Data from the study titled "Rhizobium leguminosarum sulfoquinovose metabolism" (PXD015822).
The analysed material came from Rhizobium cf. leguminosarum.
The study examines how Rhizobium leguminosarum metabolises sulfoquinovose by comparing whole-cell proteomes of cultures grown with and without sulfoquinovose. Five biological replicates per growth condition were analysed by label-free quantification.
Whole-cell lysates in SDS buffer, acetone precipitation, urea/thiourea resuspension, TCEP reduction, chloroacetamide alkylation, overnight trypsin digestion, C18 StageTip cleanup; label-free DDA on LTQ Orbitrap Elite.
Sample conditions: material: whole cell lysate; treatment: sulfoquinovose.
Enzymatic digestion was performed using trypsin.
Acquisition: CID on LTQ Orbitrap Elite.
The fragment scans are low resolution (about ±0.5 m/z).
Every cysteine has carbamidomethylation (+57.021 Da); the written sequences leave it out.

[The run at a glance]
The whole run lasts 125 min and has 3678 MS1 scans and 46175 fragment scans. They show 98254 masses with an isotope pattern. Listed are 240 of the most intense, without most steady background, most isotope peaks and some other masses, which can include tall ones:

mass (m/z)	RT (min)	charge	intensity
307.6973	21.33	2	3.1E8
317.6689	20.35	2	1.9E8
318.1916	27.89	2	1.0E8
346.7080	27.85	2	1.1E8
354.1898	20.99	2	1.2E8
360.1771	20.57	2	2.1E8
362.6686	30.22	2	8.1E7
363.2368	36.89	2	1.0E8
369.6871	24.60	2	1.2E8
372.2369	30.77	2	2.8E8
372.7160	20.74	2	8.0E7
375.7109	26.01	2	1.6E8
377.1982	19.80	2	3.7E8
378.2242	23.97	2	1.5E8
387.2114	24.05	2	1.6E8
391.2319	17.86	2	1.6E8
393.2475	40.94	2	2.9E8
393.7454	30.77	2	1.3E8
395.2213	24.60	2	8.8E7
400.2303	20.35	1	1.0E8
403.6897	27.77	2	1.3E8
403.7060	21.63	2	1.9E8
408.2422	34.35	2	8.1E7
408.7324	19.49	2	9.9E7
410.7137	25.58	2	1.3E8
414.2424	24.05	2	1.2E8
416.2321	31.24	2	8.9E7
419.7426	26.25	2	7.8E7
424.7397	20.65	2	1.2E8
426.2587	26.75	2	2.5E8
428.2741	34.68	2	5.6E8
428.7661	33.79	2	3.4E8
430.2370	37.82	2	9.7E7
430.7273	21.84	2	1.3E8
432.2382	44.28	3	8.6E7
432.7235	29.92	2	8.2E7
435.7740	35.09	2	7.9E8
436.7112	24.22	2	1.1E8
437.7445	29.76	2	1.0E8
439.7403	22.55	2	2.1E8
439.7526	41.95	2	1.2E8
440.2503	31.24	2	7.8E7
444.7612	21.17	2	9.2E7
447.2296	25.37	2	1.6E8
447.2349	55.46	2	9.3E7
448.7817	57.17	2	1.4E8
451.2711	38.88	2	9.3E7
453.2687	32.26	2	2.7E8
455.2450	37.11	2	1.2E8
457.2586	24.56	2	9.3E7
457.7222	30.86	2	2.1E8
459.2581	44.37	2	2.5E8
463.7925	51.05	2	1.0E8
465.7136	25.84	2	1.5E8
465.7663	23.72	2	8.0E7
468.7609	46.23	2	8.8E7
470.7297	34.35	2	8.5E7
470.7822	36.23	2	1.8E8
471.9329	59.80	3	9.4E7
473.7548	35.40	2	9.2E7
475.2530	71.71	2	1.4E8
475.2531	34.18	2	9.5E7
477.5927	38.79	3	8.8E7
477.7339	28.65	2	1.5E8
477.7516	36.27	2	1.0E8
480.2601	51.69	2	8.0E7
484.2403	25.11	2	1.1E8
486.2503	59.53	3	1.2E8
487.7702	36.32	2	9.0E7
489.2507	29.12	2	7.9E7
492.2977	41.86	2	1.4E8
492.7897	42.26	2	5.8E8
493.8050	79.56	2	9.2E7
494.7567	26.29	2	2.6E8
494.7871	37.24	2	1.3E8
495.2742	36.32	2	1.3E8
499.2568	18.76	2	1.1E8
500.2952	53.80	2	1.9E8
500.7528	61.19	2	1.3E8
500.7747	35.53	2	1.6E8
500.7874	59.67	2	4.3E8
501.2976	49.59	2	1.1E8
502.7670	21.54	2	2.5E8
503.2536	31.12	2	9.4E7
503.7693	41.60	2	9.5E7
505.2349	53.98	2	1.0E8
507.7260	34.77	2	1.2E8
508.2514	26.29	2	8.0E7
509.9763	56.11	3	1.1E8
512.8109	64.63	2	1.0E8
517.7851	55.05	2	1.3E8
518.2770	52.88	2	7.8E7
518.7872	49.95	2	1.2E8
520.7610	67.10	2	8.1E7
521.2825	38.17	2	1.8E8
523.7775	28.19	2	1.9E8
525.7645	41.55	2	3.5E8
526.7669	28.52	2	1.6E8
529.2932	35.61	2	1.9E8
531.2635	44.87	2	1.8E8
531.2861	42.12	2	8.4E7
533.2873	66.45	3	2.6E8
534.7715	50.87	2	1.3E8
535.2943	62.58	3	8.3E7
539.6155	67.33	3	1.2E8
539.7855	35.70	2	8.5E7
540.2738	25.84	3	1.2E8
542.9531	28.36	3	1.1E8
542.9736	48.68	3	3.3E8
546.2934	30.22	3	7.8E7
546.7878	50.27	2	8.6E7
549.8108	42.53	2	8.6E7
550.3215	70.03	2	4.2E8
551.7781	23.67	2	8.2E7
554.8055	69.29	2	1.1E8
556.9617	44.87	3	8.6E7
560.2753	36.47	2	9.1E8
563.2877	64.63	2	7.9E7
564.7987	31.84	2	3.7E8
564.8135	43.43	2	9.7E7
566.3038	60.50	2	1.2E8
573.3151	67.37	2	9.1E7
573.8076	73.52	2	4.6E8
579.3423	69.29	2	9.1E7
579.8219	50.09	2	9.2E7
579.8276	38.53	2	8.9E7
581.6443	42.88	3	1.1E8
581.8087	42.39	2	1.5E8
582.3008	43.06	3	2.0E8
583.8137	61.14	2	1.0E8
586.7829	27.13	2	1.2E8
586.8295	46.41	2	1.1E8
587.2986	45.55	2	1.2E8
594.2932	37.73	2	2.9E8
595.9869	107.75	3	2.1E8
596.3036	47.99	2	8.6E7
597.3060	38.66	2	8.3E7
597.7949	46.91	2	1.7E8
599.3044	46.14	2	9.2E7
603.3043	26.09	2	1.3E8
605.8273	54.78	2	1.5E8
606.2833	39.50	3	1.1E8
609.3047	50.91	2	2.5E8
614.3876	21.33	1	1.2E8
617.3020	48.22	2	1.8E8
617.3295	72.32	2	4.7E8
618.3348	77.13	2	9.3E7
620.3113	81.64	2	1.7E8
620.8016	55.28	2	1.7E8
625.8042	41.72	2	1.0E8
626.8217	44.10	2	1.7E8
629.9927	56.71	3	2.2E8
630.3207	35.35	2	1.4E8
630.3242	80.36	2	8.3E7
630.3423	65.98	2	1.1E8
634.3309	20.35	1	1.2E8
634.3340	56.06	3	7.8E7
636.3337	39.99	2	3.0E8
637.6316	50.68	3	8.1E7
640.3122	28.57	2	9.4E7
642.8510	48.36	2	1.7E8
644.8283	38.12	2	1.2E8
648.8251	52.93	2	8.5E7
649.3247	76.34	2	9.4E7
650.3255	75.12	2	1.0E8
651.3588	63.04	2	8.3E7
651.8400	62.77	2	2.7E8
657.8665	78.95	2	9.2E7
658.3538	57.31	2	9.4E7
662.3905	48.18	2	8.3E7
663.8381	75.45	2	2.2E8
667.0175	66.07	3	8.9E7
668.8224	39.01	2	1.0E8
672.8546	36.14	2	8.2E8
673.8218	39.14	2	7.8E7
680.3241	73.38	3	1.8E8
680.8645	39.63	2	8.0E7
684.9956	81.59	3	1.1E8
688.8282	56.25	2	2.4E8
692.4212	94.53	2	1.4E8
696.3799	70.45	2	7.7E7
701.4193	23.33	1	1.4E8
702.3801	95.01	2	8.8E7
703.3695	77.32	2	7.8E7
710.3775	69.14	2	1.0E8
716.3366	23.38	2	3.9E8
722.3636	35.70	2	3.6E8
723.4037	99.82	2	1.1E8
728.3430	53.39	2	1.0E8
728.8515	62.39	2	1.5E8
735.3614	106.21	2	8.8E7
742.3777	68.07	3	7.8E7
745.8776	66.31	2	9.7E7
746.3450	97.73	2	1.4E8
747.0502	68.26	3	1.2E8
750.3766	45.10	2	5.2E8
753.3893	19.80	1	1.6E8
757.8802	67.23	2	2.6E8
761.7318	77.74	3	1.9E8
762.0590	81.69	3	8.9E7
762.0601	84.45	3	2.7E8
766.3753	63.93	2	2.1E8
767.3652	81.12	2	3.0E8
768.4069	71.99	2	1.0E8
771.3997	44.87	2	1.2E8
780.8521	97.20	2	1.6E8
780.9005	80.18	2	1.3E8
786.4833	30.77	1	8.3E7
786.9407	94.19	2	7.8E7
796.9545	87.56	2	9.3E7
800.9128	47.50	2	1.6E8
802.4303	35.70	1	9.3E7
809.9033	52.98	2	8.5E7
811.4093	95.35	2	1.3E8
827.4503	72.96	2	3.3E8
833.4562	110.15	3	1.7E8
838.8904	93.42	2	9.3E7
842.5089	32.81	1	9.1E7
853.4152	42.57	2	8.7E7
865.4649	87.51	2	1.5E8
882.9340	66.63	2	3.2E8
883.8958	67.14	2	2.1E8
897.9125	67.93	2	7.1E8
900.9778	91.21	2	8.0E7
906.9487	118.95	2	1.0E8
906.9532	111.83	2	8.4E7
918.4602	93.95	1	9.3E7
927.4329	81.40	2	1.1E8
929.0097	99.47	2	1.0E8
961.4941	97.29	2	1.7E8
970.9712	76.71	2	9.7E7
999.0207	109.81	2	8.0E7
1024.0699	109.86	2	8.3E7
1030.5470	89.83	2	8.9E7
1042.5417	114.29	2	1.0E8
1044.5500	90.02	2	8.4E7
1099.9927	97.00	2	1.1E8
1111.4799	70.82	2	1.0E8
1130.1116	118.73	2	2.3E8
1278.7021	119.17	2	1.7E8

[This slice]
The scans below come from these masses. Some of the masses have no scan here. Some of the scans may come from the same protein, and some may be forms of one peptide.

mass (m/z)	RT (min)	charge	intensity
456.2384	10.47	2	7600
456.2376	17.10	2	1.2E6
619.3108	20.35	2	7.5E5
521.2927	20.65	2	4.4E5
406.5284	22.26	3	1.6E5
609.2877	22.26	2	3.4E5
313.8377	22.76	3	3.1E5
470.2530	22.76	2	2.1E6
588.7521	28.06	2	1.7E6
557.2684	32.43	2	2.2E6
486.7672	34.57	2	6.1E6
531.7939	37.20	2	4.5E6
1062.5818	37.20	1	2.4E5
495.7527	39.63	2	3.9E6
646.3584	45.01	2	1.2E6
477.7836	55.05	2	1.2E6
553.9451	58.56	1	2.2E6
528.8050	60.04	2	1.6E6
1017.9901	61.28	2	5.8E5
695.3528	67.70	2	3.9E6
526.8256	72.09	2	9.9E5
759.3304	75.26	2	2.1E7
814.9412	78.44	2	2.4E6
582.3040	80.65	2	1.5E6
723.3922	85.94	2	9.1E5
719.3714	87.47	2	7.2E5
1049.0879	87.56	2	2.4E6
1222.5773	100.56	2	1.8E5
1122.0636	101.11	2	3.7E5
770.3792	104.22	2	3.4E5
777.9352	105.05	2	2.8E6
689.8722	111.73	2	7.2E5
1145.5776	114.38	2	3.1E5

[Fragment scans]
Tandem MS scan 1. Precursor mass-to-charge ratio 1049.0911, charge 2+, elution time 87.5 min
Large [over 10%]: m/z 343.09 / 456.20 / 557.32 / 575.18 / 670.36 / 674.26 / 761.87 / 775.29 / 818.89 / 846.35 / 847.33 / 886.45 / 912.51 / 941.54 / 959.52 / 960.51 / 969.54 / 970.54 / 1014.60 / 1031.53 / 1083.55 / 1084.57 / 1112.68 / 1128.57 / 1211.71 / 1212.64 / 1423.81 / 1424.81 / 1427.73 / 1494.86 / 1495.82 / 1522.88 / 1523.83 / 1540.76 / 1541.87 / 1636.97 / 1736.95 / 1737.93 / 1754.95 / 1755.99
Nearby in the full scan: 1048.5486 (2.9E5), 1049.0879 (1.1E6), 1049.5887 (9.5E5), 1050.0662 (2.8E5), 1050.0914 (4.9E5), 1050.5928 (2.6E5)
Plausible peptides:
  ALYLNPTLQNPTTLTIPAR: confident, 99%
Protein: GntR family transcriptional regulator (A4U53_13085, A0A179BYK3, Rhizobium leguminosarum)
Marked peaks:
y3 343.09
y4 456.20
y5 or b5-H2O 557.32
b5 575.18
y6 670.36
y14++ 761.87
y15++ 818.89
b8 886.45
y9 969.54
y9 isotope 970.54
b9 1014.60
y10 1083.55
y10 isotope 1084.57
b10 1128.57
y11 1211.71
y11 isotope 1212.64
b13 1427.73
y14 1522.88
y14 isotope 1523.83
b14 1540.76
b14 isotope 1541.87
y15 1636.97
b16-H2O 1736.95
b16-NH3 1737.93
b16 1754.95
b16 isotope 1755.99

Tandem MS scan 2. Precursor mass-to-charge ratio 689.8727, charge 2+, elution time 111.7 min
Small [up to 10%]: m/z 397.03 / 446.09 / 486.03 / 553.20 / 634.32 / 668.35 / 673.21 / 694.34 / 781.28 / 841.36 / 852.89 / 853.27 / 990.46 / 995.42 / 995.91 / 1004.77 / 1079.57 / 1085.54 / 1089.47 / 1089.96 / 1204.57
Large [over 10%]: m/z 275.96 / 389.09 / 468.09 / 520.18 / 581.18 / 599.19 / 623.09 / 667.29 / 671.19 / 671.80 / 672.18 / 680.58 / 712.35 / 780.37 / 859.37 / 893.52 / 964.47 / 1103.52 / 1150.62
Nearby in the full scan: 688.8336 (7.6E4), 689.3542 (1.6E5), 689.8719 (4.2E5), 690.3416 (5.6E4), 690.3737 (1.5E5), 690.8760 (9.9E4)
Plausible peptides: no confident match

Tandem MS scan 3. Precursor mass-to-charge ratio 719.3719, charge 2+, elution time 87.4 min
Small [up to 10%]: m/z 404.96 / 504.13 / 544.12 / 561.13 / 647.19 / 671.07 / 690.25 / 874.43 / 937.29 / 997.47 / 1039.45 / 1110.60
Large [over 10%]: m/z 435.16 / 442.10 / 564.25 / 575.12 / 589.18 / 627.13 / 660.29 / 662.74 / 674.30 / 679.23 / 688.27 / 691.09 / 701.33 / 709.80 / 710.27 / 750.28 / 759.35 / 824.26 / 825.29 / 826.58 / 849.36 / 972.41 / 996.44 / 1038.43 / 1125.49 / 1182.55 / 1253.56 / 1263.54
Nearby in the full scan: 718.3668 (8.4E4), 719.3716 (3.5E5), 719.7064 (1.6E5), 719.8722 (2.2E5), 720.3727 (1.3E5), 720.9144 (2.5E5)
Plausible peptides:
  LAAGEFVADEFLR: confident, 99%
Protein: Chemotaxis protein (A4U53_25160, A0A179BN50, Rhizobium leguminosarum)
Marked peaks:
y3 435.16
b5 442.10
y4 564.25
b6 589.18
y11++ 627.13
a7 660.29
y12++ 662.74
y5 679.23
b7 688.27
precursor-H2O++ 710.27
y6 750.28
b8 759.35
y7 849.36
b9 874.43
y8 996.44
y8 isotope 997.47
y9 1125.49
y10 1182.55
y11 1253.56
b12 1263.54

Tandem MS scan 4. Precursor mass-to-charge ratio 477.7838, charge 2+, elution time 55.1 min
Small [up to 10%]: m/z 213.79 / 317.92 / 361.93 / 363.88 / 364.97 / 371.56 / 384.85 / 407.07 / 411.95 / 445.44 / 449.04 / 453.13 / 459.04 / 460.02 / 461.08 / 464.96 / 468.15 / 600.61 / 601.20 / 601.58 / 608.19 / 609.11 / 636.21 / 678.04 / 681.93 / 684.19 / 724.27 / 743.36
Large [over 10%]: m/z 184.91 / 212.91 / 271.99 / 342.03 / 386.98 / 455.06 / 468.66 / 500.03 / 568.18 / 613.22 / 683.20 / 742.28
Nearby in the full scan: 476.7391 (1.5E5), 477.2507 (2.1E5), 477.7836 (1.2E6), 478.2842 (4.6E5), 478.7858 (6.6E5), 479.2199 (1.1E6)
Plausible peptides:
  IVELLDPR: confident, 99%
Protein: NADPH-dependent 7-cyano-7-deazaguanine reductase (queF, A0A7Y2R6G6, Rhizobium laguerreae)
Marked peaks:
a2 184.91
b2 212.91
y2 271.99
b3 342.03
y6++ 371.56
y3 386.98
b4 455.06
precursor-H2O++ 468.66
y4 500.03
b5 568.18
y5 613.22
b6 683.20
b6 isotope 684.19
y6-H2O 724.27
y6 742.28
y6 isotope 743.36

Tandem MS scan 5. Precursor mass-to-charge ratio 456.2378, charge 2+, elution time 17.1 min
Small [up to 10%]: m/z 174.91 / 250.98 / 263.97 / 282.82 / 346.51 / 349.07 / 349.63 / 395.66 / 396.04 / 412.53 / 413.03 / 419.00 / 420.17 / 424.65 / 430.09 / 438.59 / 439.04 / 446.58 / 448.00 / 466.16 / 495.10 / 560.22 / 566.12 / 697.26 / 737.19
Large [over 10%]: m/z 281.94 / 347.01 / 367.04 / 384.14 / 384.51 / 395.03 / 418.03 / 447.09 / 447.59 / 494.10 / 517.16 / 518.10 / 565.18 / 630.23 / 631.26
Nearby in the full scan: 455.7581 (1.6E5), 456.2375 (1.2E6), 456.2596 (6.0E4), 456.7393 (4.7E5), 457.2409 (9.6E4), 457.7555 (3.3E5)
Plausible peptides:
  SGHLVAGDR: confident, 99%
Protein: GntR family transcriptional regulator (A4U53_13085, A0A179BYK3, Rhizobium leguminosarum)
Marked peaks:
y1 174.91
b3-H2O 263.97
b3 281.94
y3 347.01
a4 367.04
y7++ 384.14
b4 395.03
y8++ 412.53
y4 418.03
y4 isotope 419.00
precursor-H2O++ 447.09
a5 466.16
b5 494.10
b5 isotope 495.10
y5 517.16
y5 isotope 518.10
b6 565.18
b6 isotope 566.12
y6 630.23
y6 isotope 631.26
b8 737.19

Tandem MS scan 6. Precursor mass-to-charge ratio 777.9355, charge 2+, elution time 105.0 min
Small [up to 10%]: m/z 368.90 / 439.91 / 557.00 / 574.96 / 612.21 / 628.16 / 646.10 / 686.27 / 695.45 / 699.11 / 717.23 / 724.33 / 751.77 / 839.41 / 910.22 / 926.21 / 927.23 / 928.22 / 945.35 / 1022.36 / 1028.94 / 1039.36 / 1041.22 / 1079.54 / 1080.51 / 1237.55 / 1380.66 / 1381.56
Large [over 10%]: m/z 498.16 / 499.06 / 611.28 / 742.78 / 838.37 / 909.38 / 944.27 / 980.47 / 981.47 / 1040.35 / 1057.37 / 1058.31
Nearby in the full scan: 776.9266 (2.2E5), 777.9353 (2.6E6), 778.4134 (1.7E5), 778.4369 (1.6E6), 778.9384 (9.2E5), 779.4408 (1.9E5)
Plausible peptides:
  EGMSAVAANLIPLLR: likely, 80%
  DGMATVAANLIPLLR: unlikely, 20%
Protein: a variant or close relative of GntR family transcriptional regulator (A4U53_13085, A0A179BYK3, Rhizobium leguminosarum), if the peptide is right
Marked peaks for the leading candidate:
y4 498.16
y4 isotope 499.06
b6-H2O 557.00
b6 574.96
y5 611.28
y5 isotope 612.21
b7-H2O 628.16
b7 646.10
b8-H2O 699.11
b8 717.23
y6 724.33
y7 838.37
y7 isotope 839.41
y8 909.38
y8 isotope 910.22
b10-H2O 926.21
b10 944.27
b10 isotope 945.35
y9 980.47
y9 isotope 981.47
b11-H2O 1039.36
b11-NH3 1040.35
b11-NH3 isotope 1041.22
b11 1057.37
b11 isotope 1058.31
y10 1079.54
y10 isotope 1080.51
y12 1237.55
b14 1380.66
b14 isotope 1381.56

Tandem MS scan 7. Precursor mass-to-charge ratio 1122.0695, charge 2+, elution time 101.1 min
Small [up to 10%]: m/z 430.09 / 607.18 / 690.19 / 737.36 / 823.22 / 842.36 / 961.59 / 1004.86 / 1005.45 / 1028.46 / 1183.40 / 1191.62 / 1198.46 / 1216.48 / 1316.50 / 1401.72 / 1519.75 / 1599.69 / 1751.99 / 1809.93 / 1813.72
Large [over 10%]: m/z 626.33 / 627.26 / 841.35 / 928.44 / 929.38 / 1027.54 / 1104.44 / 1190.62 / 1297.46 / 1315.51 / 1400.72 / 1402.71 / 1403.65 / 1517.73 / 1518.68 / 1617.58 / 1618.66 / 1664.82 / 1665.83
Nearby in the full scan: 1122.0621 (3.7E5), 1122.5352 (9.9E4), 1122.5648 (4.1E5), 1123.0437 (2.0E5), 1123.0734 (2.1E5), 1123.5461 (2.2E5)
Plausible peptides:
  SFSLGSFDPDYVSSQPVGILK: probable, 90%
Protein: Phosphatidylglycerol lysyltransferase C-terminal domain-containing protein (A4U53_22035, A0A179BRQ9, Rhizobium leguminosarum)
Marked peaks:
y4 430.09
y6 626.33
y6 isotope 627.26
y7-NH3 737.36
b8-H2O 823.22
b8 841.35
b8 isotope 842.36
y9 928.44
y9 isotope 929.38
y18++ 961.59
y19++ 1004.86
y10 1027.54
y10 isotope 1028.46
y11 1190.62
y11 isotope 1191.62
b11-H2O 1198.46
b11 1216.48
b12-H2O 1297.46
b12 1315.51
b12 isotope 1316.50
y13 1402.71
y13 isotope 1403.65
y14 1517.73
y14 isotope 1518.68
b15-H2O 1599.69
b15 1617.58
b15 isotope 1618.66
y15 1664.82
y15 isotope 1665.83
y16 1751.99
b17 1813.72

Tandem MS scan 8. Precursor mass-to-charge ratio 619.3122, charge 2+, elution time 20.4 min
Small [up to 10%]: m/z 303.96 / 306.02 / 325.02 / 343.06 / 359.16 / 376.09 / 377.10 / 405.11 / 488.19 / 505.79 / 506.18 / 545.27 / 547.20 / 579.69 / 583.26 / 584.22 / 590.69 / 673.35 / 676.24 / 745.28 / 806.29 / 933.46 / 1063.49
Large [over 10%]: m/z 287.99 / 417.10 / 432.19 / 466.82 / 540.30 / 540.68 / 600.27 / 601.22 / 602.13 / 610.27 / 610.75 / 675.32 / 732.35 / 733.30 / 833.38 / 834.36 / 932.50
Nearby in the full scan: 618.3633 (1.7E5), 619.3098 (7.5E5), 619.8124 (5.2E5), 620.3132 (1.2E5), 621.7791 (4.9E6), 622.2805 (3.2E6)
Plausible peptides:
  GTFVTGGADKER: confident, 99%
Protein: GntR family transcriptional regulator (A4U53_13085, A0A179BYK3, Rhizobium leguminosarum)
Marked peaks:
b3-H2O 287.99
b3 306.02
a4 377.10
b4 405.11
y8++ 417.10
y3 432.19
y9++ 466.82
b5-H2O 488.19
b5 506.18
y10++ 540.30
b6-H2O 545.27
y4 547.20
y11++ 590.69
y5-H2O 600.27
precursor-H2O++ 610.27
b8-H2O 673.35
y6 675.32
y6 isotope 676.24
y7 732.35
y7 isotope 733.30
b9 806.29
y8 833.38
y8 isotope 834.36
y9 932.50
y9 isotope 933.46
b11 1063.49

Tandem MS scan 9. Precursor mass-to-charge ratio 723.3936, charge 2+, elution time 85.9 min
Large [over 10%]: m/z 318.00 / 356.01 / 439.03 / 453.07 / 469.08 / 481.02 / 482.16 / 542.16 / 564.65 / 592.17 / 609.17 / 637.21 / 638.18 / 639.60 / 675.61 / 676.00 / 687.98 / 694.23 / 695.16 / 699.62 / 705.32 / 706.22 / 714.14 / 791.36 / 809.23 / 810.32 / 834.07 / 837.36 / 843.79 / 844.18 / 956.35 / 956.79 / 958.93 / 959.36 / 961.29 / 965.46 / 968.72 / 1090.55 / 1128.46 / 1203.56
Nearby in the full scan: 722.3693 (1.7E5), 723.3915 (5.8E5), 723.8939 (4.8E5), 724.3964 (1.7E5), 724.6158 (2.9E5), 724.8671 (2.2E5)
Plausible peptides:
  AVFYQISPALLSH: confident, 99%
Protein: Phosphatidylglycerol lysyltransferase C-terminal domain-containing protein (A4U53_22035, A0A179BRQ9, Rhizobium leguminosarum)
Marked peaks:
b3 318.00
y3 356.01
a4 453.07
y4 469.08
b4 481.02
y10++ 564.65
b5-NH3 592.17
b5 609.17
y6 637.21
y11++ 638.18
y12++ 687.98
a6 694.23
precursor-H2O++ 714.14
b7-H2O 791.36
b7 809.23
b7 isotope 810.32
y8 837.36
b9-H2O 959.36
y9 965.46
b10 1090.55
y10 1128.46
b11 1203.56

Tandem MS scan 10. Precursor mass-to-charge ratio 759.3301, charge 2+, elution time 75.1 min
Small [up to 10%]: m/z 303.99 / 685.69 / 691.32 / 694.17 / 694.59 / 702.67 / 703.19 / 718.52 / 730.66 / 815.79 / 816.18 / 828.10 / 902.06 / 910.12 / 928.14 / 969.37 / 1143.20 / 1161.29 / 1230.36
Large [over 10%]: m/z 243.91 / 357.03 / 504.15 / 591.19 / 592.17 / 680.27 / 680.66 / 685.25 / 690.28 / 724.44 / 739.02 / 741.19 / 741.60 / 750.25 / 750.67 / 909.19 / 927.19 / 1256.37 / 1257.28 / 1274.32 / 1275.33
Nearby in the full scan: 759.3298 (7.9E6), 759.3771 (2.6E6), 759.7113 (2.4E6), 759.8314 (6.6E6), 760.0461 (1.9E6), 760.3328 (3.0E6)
Plausible peptides: unassigned

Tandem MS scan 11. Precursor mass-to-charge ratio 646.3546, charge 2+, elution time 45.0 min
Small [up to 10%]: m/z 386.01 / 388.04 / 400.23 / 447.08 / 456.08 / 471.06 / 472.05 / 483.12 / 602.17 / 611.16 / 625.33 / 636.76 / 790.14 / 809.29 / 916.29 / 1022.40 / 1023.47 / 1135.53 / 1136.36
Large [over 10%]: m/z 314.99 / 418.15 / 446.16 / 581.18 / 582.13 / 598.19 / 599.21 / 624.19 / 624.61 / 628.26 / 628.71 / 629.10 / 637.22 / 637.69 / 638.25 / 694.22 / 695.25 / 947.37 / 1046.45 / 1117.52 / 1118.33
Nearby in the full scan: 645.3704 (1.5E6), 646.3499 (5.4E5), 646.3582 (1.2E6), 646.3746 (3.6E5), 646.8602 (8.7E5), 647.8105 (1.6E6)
Plausible peptides:
  RLNVDFTTVAR: probable, 90%
Protein: GntR family transcriptional regulator (A4U53_13085, A0A179BYK3, Rhizobium leguminosarum)
Marked peaks:
y4 446.16
y4 isotope 447.08
b4 483.12
b5-NH3 581.18
b5 598.19
b5 isotope 599.21
precursor-H2O++ 637.22
precursor-NH3++ 638.25
y6 694.22
y6 isotope 695.25
y7 809.29
b8 947.37
y9 1022.40
b9 1046.45
b10 1117.52
b10 isotope 1118.33
y10 1135.53
y10 isotope 1136.36

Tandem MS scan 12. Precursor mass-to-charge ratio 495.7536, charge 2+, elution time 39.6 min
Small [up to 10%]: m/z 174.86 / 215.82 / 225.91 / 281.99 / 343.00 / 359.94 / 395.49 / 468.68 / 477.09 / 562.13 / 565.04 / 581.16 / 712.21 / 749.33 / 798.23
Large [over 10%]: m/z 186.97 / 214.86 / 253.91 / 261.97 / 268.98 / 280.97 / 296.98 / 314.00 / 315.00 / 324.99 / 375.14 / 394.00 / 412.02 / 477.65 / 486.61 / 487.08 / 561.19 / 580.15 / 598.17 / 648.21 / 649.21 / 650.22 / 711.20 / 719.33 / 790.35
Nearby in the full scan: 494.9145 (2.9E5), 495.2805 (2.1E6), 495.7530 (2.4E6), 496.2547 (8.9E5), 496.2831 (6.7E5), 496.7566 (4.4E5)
Plausible peptides:
  EAAASWLSR: confident, 99%
Protein: GntR family transcriptional regulator (A4U53_13085, A0A179BYK3, Rhizobium leguminosarum)
Marked peaks:
y2 261.97
y4++ 280.97
b4-H2O or y5++ 324.99
b4 343.00
y3 375.14
b5-H2O 412.02
precursor-H2O++ 486.61
y4 561.19
y4 isotope 562.13
b6-H2O 598.17
y5 648.21
y5 isotope 649.21
b7-H2O 711.20
b7-H2O isotope 712.21
y6 719.33
y7 790.35
b8-H2O 798.23

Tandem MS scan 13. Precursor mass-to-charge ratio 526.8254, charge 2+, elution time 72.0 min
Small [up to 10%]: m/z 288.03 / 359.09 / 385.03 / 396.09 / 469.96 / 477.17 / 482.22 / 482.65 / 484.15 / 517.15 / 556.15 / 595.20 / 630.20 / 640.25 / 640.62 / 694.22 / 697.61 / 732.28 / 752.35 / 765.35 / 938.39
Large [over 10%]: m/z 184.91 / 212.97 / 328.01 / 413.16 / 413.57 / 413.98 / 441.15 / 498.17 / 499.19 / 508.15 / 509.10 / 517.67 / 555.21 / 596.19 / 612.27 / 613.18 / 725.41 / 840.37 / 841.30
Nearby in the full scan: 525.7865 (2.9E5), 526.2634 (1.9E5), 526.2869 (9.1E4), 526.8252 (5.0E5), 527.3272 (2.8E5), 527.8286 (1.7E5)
Plausible peptides:
  VLDLGPVAIR: possible, 50%
  VLDIGPVAIR: possible, 50%
Protein: Phosphatidylglycerol lysyltransferase C-terminal domain-containing protein (A4U53_22035, A0A179BRQ9, Rhizobium leguminosarum)
Marked peaks for the leading candidate:
a2 184.91
b2 212.97
y2 288.03
b3 328.01
y3 359.09
a4 413.16
b4 441.15
y9++ 477.17
b5 498.17
b5 isotope 499.19
precursor-H2O++ 517.67
y5 555.21
y5 isotope 556.15
y6 612.27
y6 isotope 613.18
b7 694.22
y7 725.41
b8 765.35
y8 840.37
y8 isotope 841.30

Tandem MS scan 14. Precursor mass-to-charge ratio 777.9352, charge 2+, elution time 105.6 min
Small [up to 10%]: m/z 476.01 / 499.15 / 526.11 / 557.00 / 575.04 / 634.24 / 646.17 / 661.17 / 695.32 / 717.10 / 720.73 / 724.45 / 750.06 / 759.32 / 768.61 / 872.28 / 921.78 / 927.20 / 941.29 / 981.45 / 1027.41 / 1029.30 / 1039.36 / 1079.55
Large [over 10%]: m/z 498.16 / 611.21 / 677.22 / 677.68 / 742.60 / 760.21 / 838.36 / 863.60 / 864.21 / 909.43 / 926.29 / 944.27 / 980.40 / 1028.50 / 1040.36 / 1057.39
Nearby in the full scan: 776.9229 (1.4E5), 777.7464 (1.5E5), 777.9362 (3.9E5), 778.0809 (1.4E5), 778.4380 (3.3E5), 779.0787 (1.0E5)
Plausible peptides:
  DGMATVAANLIPLLR: possible, 50%
  EGMSAVAANLIPLLR: possible, 40%
Marked peaks for the leading candidate:
b5 476.01
y4 498.16
y4 isotope 499.15
b6-H2O 557.00
b6 575.04
y5 611.21
b7 646.17
b8 717.10
y6 724.45
y7 838.36
y8 909.43
b10-H2O 926.29
b10 944.27
y9 980.40
y9 isotope 981.45
b11-H2O 1039.36
b11-NH3 1040.36
b11 1057.39
y10 1079.55

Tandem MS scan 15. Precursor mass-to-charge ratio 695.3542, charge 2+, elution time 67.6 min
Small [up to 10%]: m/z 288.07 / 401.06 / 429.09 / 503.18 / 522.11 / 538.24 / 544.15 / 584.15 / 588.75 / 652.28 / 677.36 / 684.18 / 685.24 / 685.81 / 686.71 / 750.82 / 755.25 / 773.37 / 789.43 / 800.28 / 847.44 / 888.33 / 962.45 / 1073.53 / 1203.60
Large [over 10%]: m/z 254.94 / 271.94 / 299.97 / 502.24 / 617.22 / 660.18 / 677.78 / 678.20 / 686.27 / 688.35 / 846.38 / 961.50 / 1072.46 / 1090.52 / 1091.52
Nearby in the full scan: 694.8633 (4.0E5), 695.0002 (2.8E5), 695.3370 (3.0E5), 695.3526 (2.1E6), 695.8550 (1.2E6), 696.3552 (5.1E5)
Plausible peptides:
  WIEDGTADTILR: confident, 99%
Protein: GntR family transcriptional regulator (A4U53_13085, A0A179BYK3, Rhizobium leguminosarum)
Marked peaks:
a2 271.94
y2 288.07
b2 299.97
b3 429.09
y4 502.24
y4 isotope 503.18
b4 544.15
b5-NH3 584.15
y5 617.22
b6-H2O 684.18
precursor-H2O++ 686.27
y6 688.35
b7-H2O 755.25
b7 773.37
y7 789.43
y8 846.38
y8 isotope 847.44
b8 888.33
y9 961.50
y9 isotope 962.45
y10-H2O 1072.46
y10-H2O isotope 1073.53
y10 1090.52
y10 isotope 1091.52
y11 1203.60

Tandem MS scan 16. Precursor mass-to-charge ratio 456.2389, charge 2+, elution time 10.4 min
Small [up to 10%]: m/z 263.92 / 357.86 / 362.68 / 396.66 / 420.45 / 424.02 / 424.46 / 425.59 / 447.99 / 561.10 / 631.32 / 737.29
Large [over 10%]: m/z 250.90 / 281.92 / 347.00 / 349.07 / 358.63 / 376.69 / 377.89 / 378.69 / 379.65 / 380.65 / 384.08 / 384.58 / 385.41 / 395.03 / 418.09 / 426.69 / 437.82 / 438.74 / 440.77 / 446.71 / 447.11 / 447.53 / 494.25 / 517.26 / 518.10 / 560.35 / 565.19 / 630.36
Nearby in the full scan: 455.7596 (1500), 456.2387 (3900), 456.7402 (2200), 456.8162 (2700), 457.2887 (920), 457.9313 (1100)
The same precursor as scan 5, but 7 min earlier. Recurring here: scan 5's b5, b6, b8, y3, y4, y5, y6 and y7++.
Plausible peptides:
  SGHLVAGDR: confident, 99%
Protein: GntR family transcriptional regulator (A4U53_13085, A0A179BYK3, Rhizobium leguminosarum)
Marked peaks:
b3-H2O 263.92
b3 281.92
y3 347.00
y7++ 384.08
b4 395.03
y4 418.09
precursor-H2O++ 447.11
b5 494.25
y5 517.26
y5 isotope 518.10
b6 565.19
y6 630.36
y6 isotope 631.32
b8 737.29

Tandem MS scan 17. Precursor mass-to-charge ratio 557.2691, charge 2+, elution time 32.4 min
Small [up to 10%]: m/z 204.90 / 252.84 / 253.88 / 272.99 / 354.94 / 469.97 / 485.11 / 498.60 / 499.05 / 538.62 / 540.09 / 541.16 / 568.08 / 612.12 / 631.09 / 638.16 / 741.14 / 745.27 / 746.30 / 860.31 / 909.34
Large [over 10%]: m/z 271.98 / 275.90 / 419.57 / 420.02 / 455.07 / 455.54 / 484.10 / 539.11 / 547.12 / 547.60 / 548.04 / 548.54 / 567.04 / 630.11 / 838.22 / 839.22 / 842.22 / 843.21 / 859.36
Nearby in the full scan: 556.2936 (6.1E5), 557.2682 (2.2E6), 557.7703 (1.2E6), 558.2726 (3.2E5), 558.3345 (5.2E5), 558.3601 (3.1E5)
Plausible peptides:
  GFAPDAAPDPR: confident, 99%
Protein: a variant or close relative of GntR family transcriptional regulator (A4U53_13085, A0A179BYK3, Rhizobium leguminosarum)
Marked peaks:
b2 204.90
y2 271.98
b3 275.90
b4-H2O 354.94
y8++ 419.57
y9++ 455.07
b5-H2O 469.97
y4 484.10
y4 isotope 485.11
b6-H2O 541.16
b7-H2O 612.12
b7 630.11
b7 isotope 631.09
y7 741.14
y8 838.22
y8 isotope 839.22
b9 842.22
b9 isotope 843.21
y9 909.34

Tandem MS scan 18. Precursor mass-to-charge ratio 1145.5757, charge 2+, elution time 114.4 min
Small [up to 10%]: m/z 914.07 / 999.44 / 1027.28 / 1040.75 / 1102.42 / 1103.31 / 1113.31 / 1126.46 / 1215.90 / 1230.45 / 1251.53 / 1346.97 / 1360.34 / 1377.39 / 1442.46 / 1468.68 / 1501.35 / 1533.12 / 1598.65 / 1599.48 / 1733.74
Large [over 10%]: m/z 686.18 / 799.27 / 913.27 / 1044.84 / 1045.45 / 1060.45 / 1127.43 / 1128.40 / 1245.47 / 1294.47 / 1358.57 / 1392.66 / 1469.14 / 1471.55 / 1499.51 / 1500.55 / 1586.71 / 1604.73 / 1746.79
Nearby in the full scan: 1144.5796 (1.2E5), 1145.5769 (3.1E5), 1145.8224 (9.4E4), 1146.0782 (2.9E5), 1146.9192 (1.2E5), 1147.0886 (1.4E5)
Plausible peptides:
  EADQLFDLLGQFNIGTGAGAPR: probable, 90%
Protein: Chemotaxis protein (A4U53_25160, A0A179BN50, Rhizobium leguminosarum)
Marked peaks:
y8 or b6-H2O 686.18
y9 799.27
y10 913.27
b9-H2O 1027.28
b9 1045.45
y11 1060.45
b10 1102.42
b10 isotope 1103.31
b11 1230.45
y13 1245.47
y14 1358.57
b12 1377.39
y15 1471.55
y16 1586.71
b14 1604.73
y17 1733.74

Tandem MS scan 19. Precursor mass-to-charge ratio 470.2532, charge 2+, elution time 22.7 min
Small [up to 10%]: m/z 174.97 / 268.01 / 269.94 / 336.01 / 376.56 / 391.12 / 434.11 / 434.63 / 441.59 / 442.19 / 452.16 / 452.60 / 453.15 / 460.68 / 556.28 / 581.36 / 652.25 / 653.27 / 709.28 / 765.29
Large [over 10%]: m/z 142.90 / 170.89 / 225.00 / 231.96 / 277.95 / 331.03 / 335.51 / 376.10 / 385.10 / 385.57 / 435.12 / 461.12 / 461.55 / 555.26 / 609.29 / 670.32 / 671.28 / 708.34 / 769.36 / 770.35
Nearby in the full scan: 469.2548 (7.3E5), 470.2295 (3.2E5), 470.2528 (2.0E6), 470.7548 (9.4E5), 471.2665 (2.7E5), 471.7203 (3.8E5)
Plausible peptides:
  GLVDSHVGR: confident, 99%
Protein: GntR family transcriptional regulator (A4U53_13085, A0A179BYK3, Rhizobium leguminosarum)
Marked peaks:
a2 142.90
b2 170.89
y1 174.97
y2 231.96
b3 269.94
y3 331.03
y6++ 335.51
b4 385.10
y7++ 385.57
precursor-H2O++ 461.12
y5 555.26
y5 isotope 556.28
a6 581.36
b6 609.29
y6-H2O 652.25
y6-NH3 653.27
y6 670.32
y6 isotope 671.28
b7 708.34
b7 isotope 709.28
b8 765.29
y7 769.36
y7 isotope 770.35

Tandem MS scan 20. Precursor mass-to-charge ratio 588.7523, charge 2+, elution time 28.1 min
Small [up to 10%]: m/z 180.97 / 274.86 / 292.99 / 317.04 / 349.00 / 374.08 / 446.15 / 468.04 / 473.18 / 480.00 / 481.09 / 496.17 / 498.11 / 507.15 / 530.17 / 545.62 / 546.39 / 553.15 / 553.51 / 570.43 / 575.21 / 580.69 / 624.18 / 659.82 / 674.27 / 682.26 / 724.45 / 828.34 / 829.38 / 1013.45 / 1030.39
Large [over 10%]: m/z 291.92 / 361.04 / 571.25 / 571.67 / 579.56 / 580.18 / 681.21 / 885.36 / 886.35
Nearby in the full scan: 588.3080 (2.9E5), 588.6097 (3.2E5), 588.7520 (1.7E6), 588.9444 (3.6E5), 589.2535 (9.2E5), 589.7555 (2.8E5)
Plausible peptides:
  YQGFGGSSMDK: confident, 99%
Protein: GntR family transcriptional regulator (A4U53_13085, A0A179BYK3, Rhizobium leguminosarum)
Marked peaks:
b2 291.92
b3 349.00
y4 480.00
b4 496.17
y10++ 507.15
b5 553.15
precursor-H2O++ 579.56
y6 624.18
y7 681.21
y7 isotope 682.26
y8 828.34
y8 isotope 829.38
y9 885.36
y9 isotope 886.35
y10 1013.45
b10 1030.39

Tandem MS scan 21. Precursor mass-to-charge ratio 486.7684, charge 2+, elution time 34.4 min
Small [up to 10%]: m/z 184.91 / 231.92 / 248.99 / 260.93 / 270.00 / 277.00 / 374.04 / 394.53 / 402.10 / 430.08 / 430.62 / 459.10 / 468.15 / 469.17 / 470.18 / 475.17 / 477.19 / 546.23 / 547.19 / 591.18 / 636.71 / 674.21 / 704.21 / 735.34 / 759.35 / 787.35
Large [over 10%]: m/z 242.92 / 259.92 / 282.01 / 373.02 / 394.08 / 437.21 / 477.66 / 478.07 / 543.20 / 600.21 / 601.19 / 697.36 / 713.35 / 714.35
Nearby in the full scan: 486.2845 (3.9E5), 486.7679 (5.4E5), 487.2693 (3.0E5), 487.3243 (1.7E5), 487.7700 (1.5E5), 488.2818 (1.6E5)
Plausible peptides:
  VCLGGPITR: probable, 90%
Protein: GntR family transcriptional regulator (A4U53_13085, A0A179BYK3, Rhizobium leguminosarum)
Marked peaks:
a2 231.92
b2-NH3 242.92
b2 259.92
b3 373.02
b3 isotope 374.04
a4 402.10
b4 430.08
y8++ 437.21
a5 459.10
y4-H2O 468.15
precursor-H2O++ 477.66
y5 543.20
y6 600.21
y6 isotope 601.19
b7 697.36
y7 713.35
y7 isotope 714.35

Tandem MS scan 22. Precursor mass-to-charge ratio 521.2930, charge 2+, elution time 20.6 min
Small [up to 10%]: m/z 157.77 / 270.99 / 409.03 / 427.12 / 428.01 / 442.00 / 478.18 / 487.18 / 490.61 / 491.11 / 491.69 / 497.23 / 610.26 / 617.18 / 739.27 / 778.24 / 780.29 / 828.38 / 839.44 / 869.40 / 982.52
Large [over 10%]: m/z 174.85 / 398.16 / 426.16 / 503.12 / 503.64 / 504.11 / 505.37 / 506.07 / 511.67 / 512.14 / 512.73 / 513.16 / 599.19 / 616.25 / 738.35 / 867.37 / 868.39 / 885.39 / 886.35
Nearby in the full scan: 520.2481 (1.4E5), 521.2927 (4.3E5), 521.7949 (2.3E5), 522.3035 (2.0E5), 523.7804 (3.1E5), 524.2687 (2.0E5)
Plausible peptides:
  RGLVPSQER: confident, 99%
Protein: GntR family transcriptional regulator (A4U53_13085, A0A179BYK3, Rhizobium leguminosarum)
Marked peaks:
y1 174.85
a4 398.16
b4-NH3 409.03
b4 426.16
b4 isotope 427.12
precursor-H2O++ 512.14
precursor-NH3++ 513.16
y5-NH3 599.19
b6 610.26
y5 616.25
y5 isotope 617.18
b7 738.35
b7 isotope 739.27
y7 828.38
a8 839.44
b8 867.37
y8 885.39
y8 isotope 886.35

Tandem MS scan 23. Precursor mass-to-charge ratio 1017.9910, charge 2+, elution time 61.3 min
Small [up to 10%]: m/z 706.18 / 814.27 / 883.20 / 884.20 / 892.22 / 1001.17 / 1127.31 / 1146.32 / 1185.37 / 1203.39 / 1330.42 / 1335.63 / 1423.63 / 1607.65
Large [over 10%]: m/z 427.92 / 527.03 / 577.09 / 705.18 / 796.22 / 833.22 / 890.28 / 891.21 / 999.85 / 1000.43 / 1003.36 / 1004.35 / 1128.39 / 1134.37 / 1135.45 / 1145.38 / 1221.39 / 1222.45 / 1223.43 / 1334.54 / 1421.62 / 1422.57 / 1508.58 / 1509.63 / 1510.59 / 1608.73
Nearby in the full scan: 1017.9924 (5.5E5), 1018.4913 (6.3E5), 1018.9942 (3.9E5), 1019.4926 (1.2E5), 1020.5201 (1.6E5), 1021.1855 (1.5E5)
Plausible peptides:
  PNTDVSSLSMLGQQTETAR: confident, 99%
Protein: NADPH-dependent 7-cyano-7-deazaguanine reductase (queF, A0A7Y2R6G6, Rhizobium laguerreae)
Marked peaks:
b4 427.92
b5 527.03
y5 577.09
y6 705.18
y6 isotope 706.18
b8-H2O 796.22
b8 814.27
y7 833.22
b9-H2O 883.20
b9-NH3 884.20
y8 890.28
y8 isotope 891.21
y9 1003.36
y9 isotope 1004.35
b11-H2O 1127.31
b11-NH3 1128.39
y10 1134.37
y10 isotope 1135.45
b11 1145.38
b11 isotope 1146.32
b12-NH3 1185.37
y11-H2O 1203.39
y11 1221.39
y11 isotope 1222.45
b13 1330.42
y12 1334.54
y12 isotope 1335.63
y13 1421.62
y13 isotope 1422.57
y14 1508.58
y14 isotope 1509.63
y15 1607.65

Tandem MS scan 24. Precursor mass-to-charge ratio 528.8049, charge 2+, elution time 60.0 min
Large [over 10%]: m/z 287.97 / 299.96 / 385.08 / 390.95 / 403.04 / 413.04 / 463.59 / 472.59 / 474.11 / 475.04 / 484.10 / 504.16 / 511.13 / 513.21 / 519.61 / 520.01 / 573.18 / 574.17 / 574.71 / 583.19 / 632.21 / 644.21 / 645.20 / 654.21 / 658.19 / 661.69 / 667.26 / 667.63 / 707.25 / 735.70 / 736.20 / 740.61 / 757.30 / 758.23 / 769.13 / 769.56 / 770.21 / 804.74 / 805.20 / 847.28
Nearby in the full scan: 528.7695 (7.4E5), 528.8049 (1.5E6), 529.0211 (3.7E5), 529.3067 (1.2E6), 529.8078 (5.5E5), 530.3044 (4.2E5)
Plausible peptides:
  LGELAVADLR: confident, 99%
Protein: Phosphatidylglycerol lysyltransferase C-terminal domain-containing protein (A4U53_22035, A0A179BRQ9, Rhizobium leguminosarum)
Marked peaks:
y2 287.97
b3 299.96
a4 or y3-H2O 385.08
y3 403.04
b4 413.04
y9++ 472.59
y4 474.11
y4 isotope 475.04
b5 484.10
precursor-H2O++ 519.61
y5 573.18
y5 isotope 574.17
b6 583.19
y6 644.21
y6 isotope 645.20
b7 654.21
y7 757.30
y7 isotope 758.23
b8 769.13

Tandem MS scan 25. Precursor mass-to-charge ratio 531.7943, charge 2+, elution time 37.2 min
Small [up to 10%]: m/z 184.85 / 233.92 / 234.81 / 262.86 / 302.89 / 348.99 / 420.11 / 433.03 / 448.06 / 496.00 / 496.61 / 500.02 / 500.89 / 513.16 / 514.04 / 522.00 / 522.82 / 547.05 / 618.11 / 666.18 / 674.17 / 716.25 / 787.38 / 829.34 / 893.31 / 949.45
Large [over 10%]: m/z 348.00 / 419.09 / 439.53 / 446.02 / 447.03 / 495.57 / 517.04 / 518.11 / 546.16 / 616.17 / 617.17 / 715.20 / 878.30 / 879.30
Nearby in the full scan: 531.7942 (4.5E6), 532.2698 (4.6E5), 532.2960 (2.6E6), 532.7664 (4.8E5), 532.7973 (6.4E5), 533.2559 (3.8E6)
Plausible peptides:
  LAYVVAPDSK: confident, 99%
Protein: GntR family transcriptional regulator (A4U53_13085, A0A179BYK3, Rhizobium leguminosarum)
Marked peaks:
b2 184.85
y2 233.92
b3 348.00
a4 419.09
y8++ 439.53
y4 446.02
b4 447.03
b4 isotope 448.06
y5-NH3 500.02
y5 517.04
y5 isotope 518.11
precursor-H2O++ 522.82
b5 546.16
b5 isotope 547.05
y6 616.17
y7 715.20
y7 isotope 716.25
b8 829.34
y8 878.30
y8 isotope 879.30
y9 949.45

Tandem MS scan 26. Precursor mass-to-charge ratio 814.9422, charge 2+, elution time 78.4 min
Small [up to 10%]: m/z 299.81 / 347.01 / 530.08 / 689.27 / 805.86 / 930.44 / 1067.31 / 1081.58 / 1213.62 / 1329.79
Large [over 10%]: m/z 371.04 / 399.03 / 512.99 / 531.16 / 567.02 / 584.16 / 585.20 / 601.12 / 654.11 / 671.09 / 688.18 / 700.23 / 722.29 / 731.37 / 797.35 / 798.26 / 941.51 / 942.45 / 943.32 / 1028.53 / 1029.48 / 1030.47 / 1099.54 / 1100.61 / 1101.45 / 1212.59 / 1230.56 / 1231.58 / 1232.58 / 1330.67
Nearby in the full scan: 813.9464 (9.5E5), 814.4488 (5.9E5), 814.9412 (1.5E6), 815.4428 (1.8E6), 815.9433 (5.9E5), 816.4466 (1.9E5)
Plausible peptides:
  ANNVMASPLTVALATR: confident, 99%
Protein: GntR family transcriptional regulator (A4U53_13085, A0A179BYK3, Rhizobium leguminosarum)
Marked peaks:
y3 347.01
a4 371.04
b4 399.03
b5-NH3 512.99
b5 530.08
y5 531.16
b6-NH3 584.16
b6 601.12
b7-NH3 671.09
b7 688.18
b7 isotope 689.27
y14++ 722.29
y7 731.37
precursor-H2O++ 805.86
y9 941.51
y9 isotope 942.45
y10 1028.53
y10 isotope 1029.48
y11 1099.54
y11 isotope 1100.61
y12-H2O 1212.59
y12-H2O isotope 1213.62
y12 1230.56
y12 isotope 1231.58
y13 1329.79

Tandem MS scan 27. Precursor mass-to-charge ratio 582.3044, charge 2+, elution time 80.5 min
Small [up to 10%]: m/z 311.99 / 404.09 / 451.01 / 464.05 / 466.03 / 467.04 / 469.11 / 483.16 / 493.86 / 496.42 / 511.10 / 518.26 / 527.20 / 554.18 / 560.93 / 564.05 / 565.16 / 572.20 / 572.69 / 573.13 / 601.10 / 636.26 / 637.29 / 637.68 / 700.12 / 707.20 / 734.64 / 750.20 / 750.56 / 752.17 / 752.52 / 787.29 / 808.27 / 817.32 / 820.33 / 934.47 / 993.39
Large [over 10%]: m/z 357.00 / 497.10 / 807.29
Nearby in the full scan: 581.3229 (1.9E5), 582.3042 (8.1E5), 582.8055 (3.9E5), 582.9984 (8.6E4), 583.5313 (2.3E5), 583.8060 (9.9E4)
Plausible peptides:
  AVWPFVSAMR: confident, 99%
Protein: GntR family transcriptional regulator (A4U53_13085, A0A179BYK3, Rhizobium leguminosarum)
Marked peaks:
b3 357.00
y7++ 404.09
y4 464.05
y8++ 497.10
b6 700.12
b7 787.29
y7 807.29
y7 isotope 808.27
y8 993.39

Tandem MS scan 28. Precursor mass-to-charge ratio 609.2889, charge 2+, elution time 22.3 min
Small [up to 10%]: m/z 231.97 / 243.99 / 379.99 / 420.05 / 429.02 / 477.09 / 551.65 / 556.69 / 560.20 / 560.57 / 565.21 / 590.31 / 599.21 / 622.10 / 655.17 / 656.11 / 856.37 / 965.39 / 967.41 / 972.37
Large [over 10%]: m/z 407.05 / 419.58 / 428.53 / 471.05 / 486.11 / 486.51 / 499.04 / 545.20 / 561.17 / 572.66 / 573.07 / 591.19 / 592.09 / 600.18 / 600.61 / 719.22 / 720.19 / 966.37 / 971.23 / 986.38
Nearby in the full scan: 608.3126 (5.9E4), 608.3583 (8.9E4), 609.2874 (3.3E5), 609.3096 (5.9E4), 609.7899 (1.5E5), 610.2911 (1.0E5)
Plausible peptides:
  FVDHPAASSMR: confident, 98%
Protein: Phosphatidylglycerol lysyltransferase C-terminal domain-containing protein (A4U53_22035, A0A179BRQ9, Rhizobium leguminosarum)
Marked peaks:
y8-H2O++ 419.58
y8++ 428.53
a4 471.05
y9-H2O++ 477.09
y9++ 486.11
b4 499.04
precursor-H2O++ 600.18
y6 622.10
y7 719.22
y8 856.37
y9 971.23
y9 isotope 972.37

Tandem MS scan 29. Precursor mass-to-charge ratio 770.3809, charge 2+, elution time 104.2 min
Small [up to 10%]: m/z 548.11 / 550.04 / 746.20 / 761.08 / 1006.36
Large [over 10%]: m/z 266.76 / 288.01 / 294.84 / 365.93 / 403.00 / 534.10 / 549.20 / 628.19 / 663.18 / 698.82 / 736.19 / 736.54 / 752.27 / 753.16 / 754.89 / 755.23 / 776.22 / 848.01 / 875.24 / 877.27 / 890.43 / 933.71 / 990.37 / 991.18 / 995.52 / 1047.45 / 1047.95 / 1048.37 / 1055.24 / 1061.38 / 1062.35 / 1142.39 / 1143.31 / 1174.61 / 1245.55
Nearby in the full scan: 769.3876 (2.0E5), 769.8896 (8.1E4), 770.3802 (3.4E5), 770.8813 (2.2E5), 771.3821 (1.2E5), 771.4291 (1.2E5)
Plausible peptides:
  YMAIADVIEMDLR: confident, 99%
Protein: GntR family transcriptional regulator (A4U53_13085, A0A179BYK3, Rhizobium leguminosarum)
Marked peaks:
y2 288.01
b2 294.84
b3 365.93
y3 403.00
y4 534.10
y5 663.18
a7 736.19
b7-H2O 746.20
precursor-H2O++ 761.08
y6 776.22
y7 875.24
b8 877.27
y8 990.37
y8 isotope 991.18
b9 1006.36
y9 1061.38
y9 isotope 1062.35
y11 1245.55

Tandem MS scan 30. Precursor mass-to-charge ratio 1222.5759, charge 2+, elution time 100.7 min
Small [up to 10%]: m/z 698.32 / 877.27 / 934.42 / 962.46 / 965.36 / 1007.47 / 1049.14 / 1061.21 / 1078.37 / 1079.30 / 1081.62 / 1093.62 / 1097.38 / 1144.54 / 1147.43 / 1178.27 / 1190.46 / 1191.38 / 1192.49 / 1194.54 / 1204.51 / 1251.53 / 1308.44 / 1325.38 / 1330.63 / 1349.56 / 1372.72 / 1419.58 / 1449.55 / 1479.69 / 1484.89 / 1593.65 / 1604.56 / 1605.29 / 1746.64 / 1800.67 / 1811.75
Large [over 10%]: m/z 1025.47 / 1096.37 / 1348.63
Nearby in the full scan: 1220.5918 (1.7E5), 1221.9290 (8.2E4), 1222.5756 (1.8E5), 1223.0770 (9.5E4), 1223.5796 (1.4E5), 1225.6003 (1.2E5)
Plausible peptides:
  ASIVDFSMNMPPEPDDPELIAR: probable, 90%
Protein: GntR family transcriptional regulator (A4U53_13085, A0A179BYK3, Rhizobium leguminosarum)
Marked peaks:
y6 698.32
b9 965.36
y9-H2O 1007.47
y9 1025.47
b10-H2O 1078.37
b10 1096.37
b10 isotope 1097.38
y11 1251.53
y12-H2O 1330.63
y12 1348.63
y12 isotope 1349.56
b13 1419.58
y13 1479.69
y14 1593.65
b16 1746.64
y16 1811.75

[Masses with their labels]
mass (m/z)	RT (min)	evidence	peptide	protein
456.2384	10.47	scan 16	SGHLVAGDR	GntR family transcriptional regulator (A0A179BYK3)
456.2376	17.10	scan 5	SGHLVAGDR	GntR family transcriptional regulator (A0A179BYK3)
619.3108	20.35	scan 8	GTFVTGGADKER	GntR family transcriptional regulator (A0A179BYK3)
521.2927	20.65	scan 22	RGLVPSQER	GntR family transcriptional regulator (A0A179BYK3)
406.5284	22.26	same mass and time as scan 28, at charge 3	FVDHPAASSMR	Phosphatidylglycerol lysyltransferase C-terminal domain-containing protein (A0A179BRQ9)
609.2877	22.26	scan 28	FVDHPAASSMR	Phosphatidylglycerol lysyltransferase C-terminal domain-containing protein (A0A179BRQ9)
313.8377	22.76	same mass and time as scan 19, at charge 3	GLVDSHVGR	GntR family transcriptional regulator (A0A179BYK3)
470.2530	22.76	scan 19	GLVDSHVGR	GntR family transcriptional regulator (A0A179BYK3)
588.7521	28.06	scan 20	YQGFGGSSMDK	GntR family transcriptional regulator (A0A179BYK3)
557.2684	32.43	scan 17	GFAPDAAPDPR	a variant or close relative of GntR family transcriptional regulator (A0A179BYK3)
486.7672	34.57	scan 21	VCLGGPITR	GntR family transcriptional regulator (A0A179BYK3)
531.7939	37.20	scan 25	LAYVVAPDSK	GntR family transcriptional regulator (A0A179BYK3)
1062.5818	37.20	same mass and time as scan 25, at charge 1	LAYVVAPDSK	GntR family transcriptional regulator (A0A179BYK3)
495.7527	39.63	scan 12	EAAASWLSR	GntR family transcriptional regulator (A0A179BYK3)
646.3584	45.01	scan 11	RLNVDFTTVAR	GntR family transcriptional regulator (A0A179BYK3)
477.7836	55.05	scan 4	IVELLDPR	queF
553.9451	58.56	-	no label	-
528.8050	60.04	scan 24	LGELAVADLR	Phosphatidylglycerol lysyltransferase C-terminal domain-containing protein (A0A179BRQ9)
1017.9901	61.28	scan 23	PNTDVSSLSMLGQQTETAR	queF
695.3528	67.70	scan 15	WIEDGTADTILR	GntR family transcriptional regulator (A0A179BYK3)
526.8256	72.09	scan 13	VLDLGPVAIR (I or L uncertain)	Phosphatidylglycerol lysyltransferase C-terminal domain-containing protein (A0A179BRQ9)
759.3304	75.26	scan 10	no label	-
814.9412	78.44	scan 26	ANNVMASPLTVALATR	GntR family transcriptional regulator (A0A179BYK3)
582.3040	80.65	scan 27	AVWPFVSAMR	GntR family transcriptional regulator (A0A179BYK3)
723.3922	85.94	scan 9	AVFYQISPALLSH	Phosphatidylglycerol lysyltransferase C-terminal domain-containing protein (A0A179BRQ9)
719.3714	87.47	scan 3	LAAGEFVADEFLR	Chemotaxis protein (A0A179BN50)
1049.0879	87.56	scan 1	ALYLNPTLQNPTTLTIPAR	GntR family transcriptional regulator (A0A179BYK3)
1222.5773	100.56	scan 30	ASIVDFSMNMPPEPDDPELIAR	GntR family transcriptional regulator (A0A179BYK3)
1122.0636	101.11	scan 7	SFSLGSFDPDYVSSQPVGILK	Phosphatidylglycerol lysyltransferase C-terminal domain-containing protein (A0A179BRQ9)
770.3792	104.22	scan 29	YMAIADVIEMDLR	GntR family transcriptional regulator (A0A179BYK3)
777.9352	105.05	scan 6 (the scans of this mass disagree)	EGMSAVAANLIPLLR (uncertain)	a variant or close relative of GntR family transcriptional regulator (A0A179BYK3), if the peptide is right
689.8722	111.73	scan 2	no label	-
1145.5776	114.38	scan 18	EADQLFDLLGQFNIGTGAGAPR	Chemotaxis protein (A0A179BN50)

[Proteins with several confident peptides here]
- Scans 1, 5, 8, 11, 12, 15, 16, 17, 19, 20, 21, 22, 25, 26, 27, 29 and 30: 16 peptides of GntR family transcriptional regulator (A4U53_13085, A0A179BYK3, Rhizobium leguminosarum) or of its close relatives. Scan 6 may belong here too.
- Scans 3 and 18: 2 peptides of Chemotaxis protein (A4U53_25160, A0A179BN50, Rhizobium leguminosarum). These scans cover residues 197-209 and 532-553 of its 596 residues.
- Scans 4 and 23: 2 peptides of NADPH-dependent 7-cyano-7-deazaguanine reductase (queF, A0A7Y2R6G6, Rhizobium laguerreae). These scans cover residues 2-20 and 104-111 of its 154 residues.
- Scans 7, 9, 13, 24 and 28: 5 peptides of Phosphatidylglycerol lysyltransferase C-terminal domain-containing protein (A4U53_22035, A0A179BRQ9, Rhizobium leguminosarum). These scans cover residues 206-215, 325-335, 618-630, 641-650 and 708-728 of its 867 residues.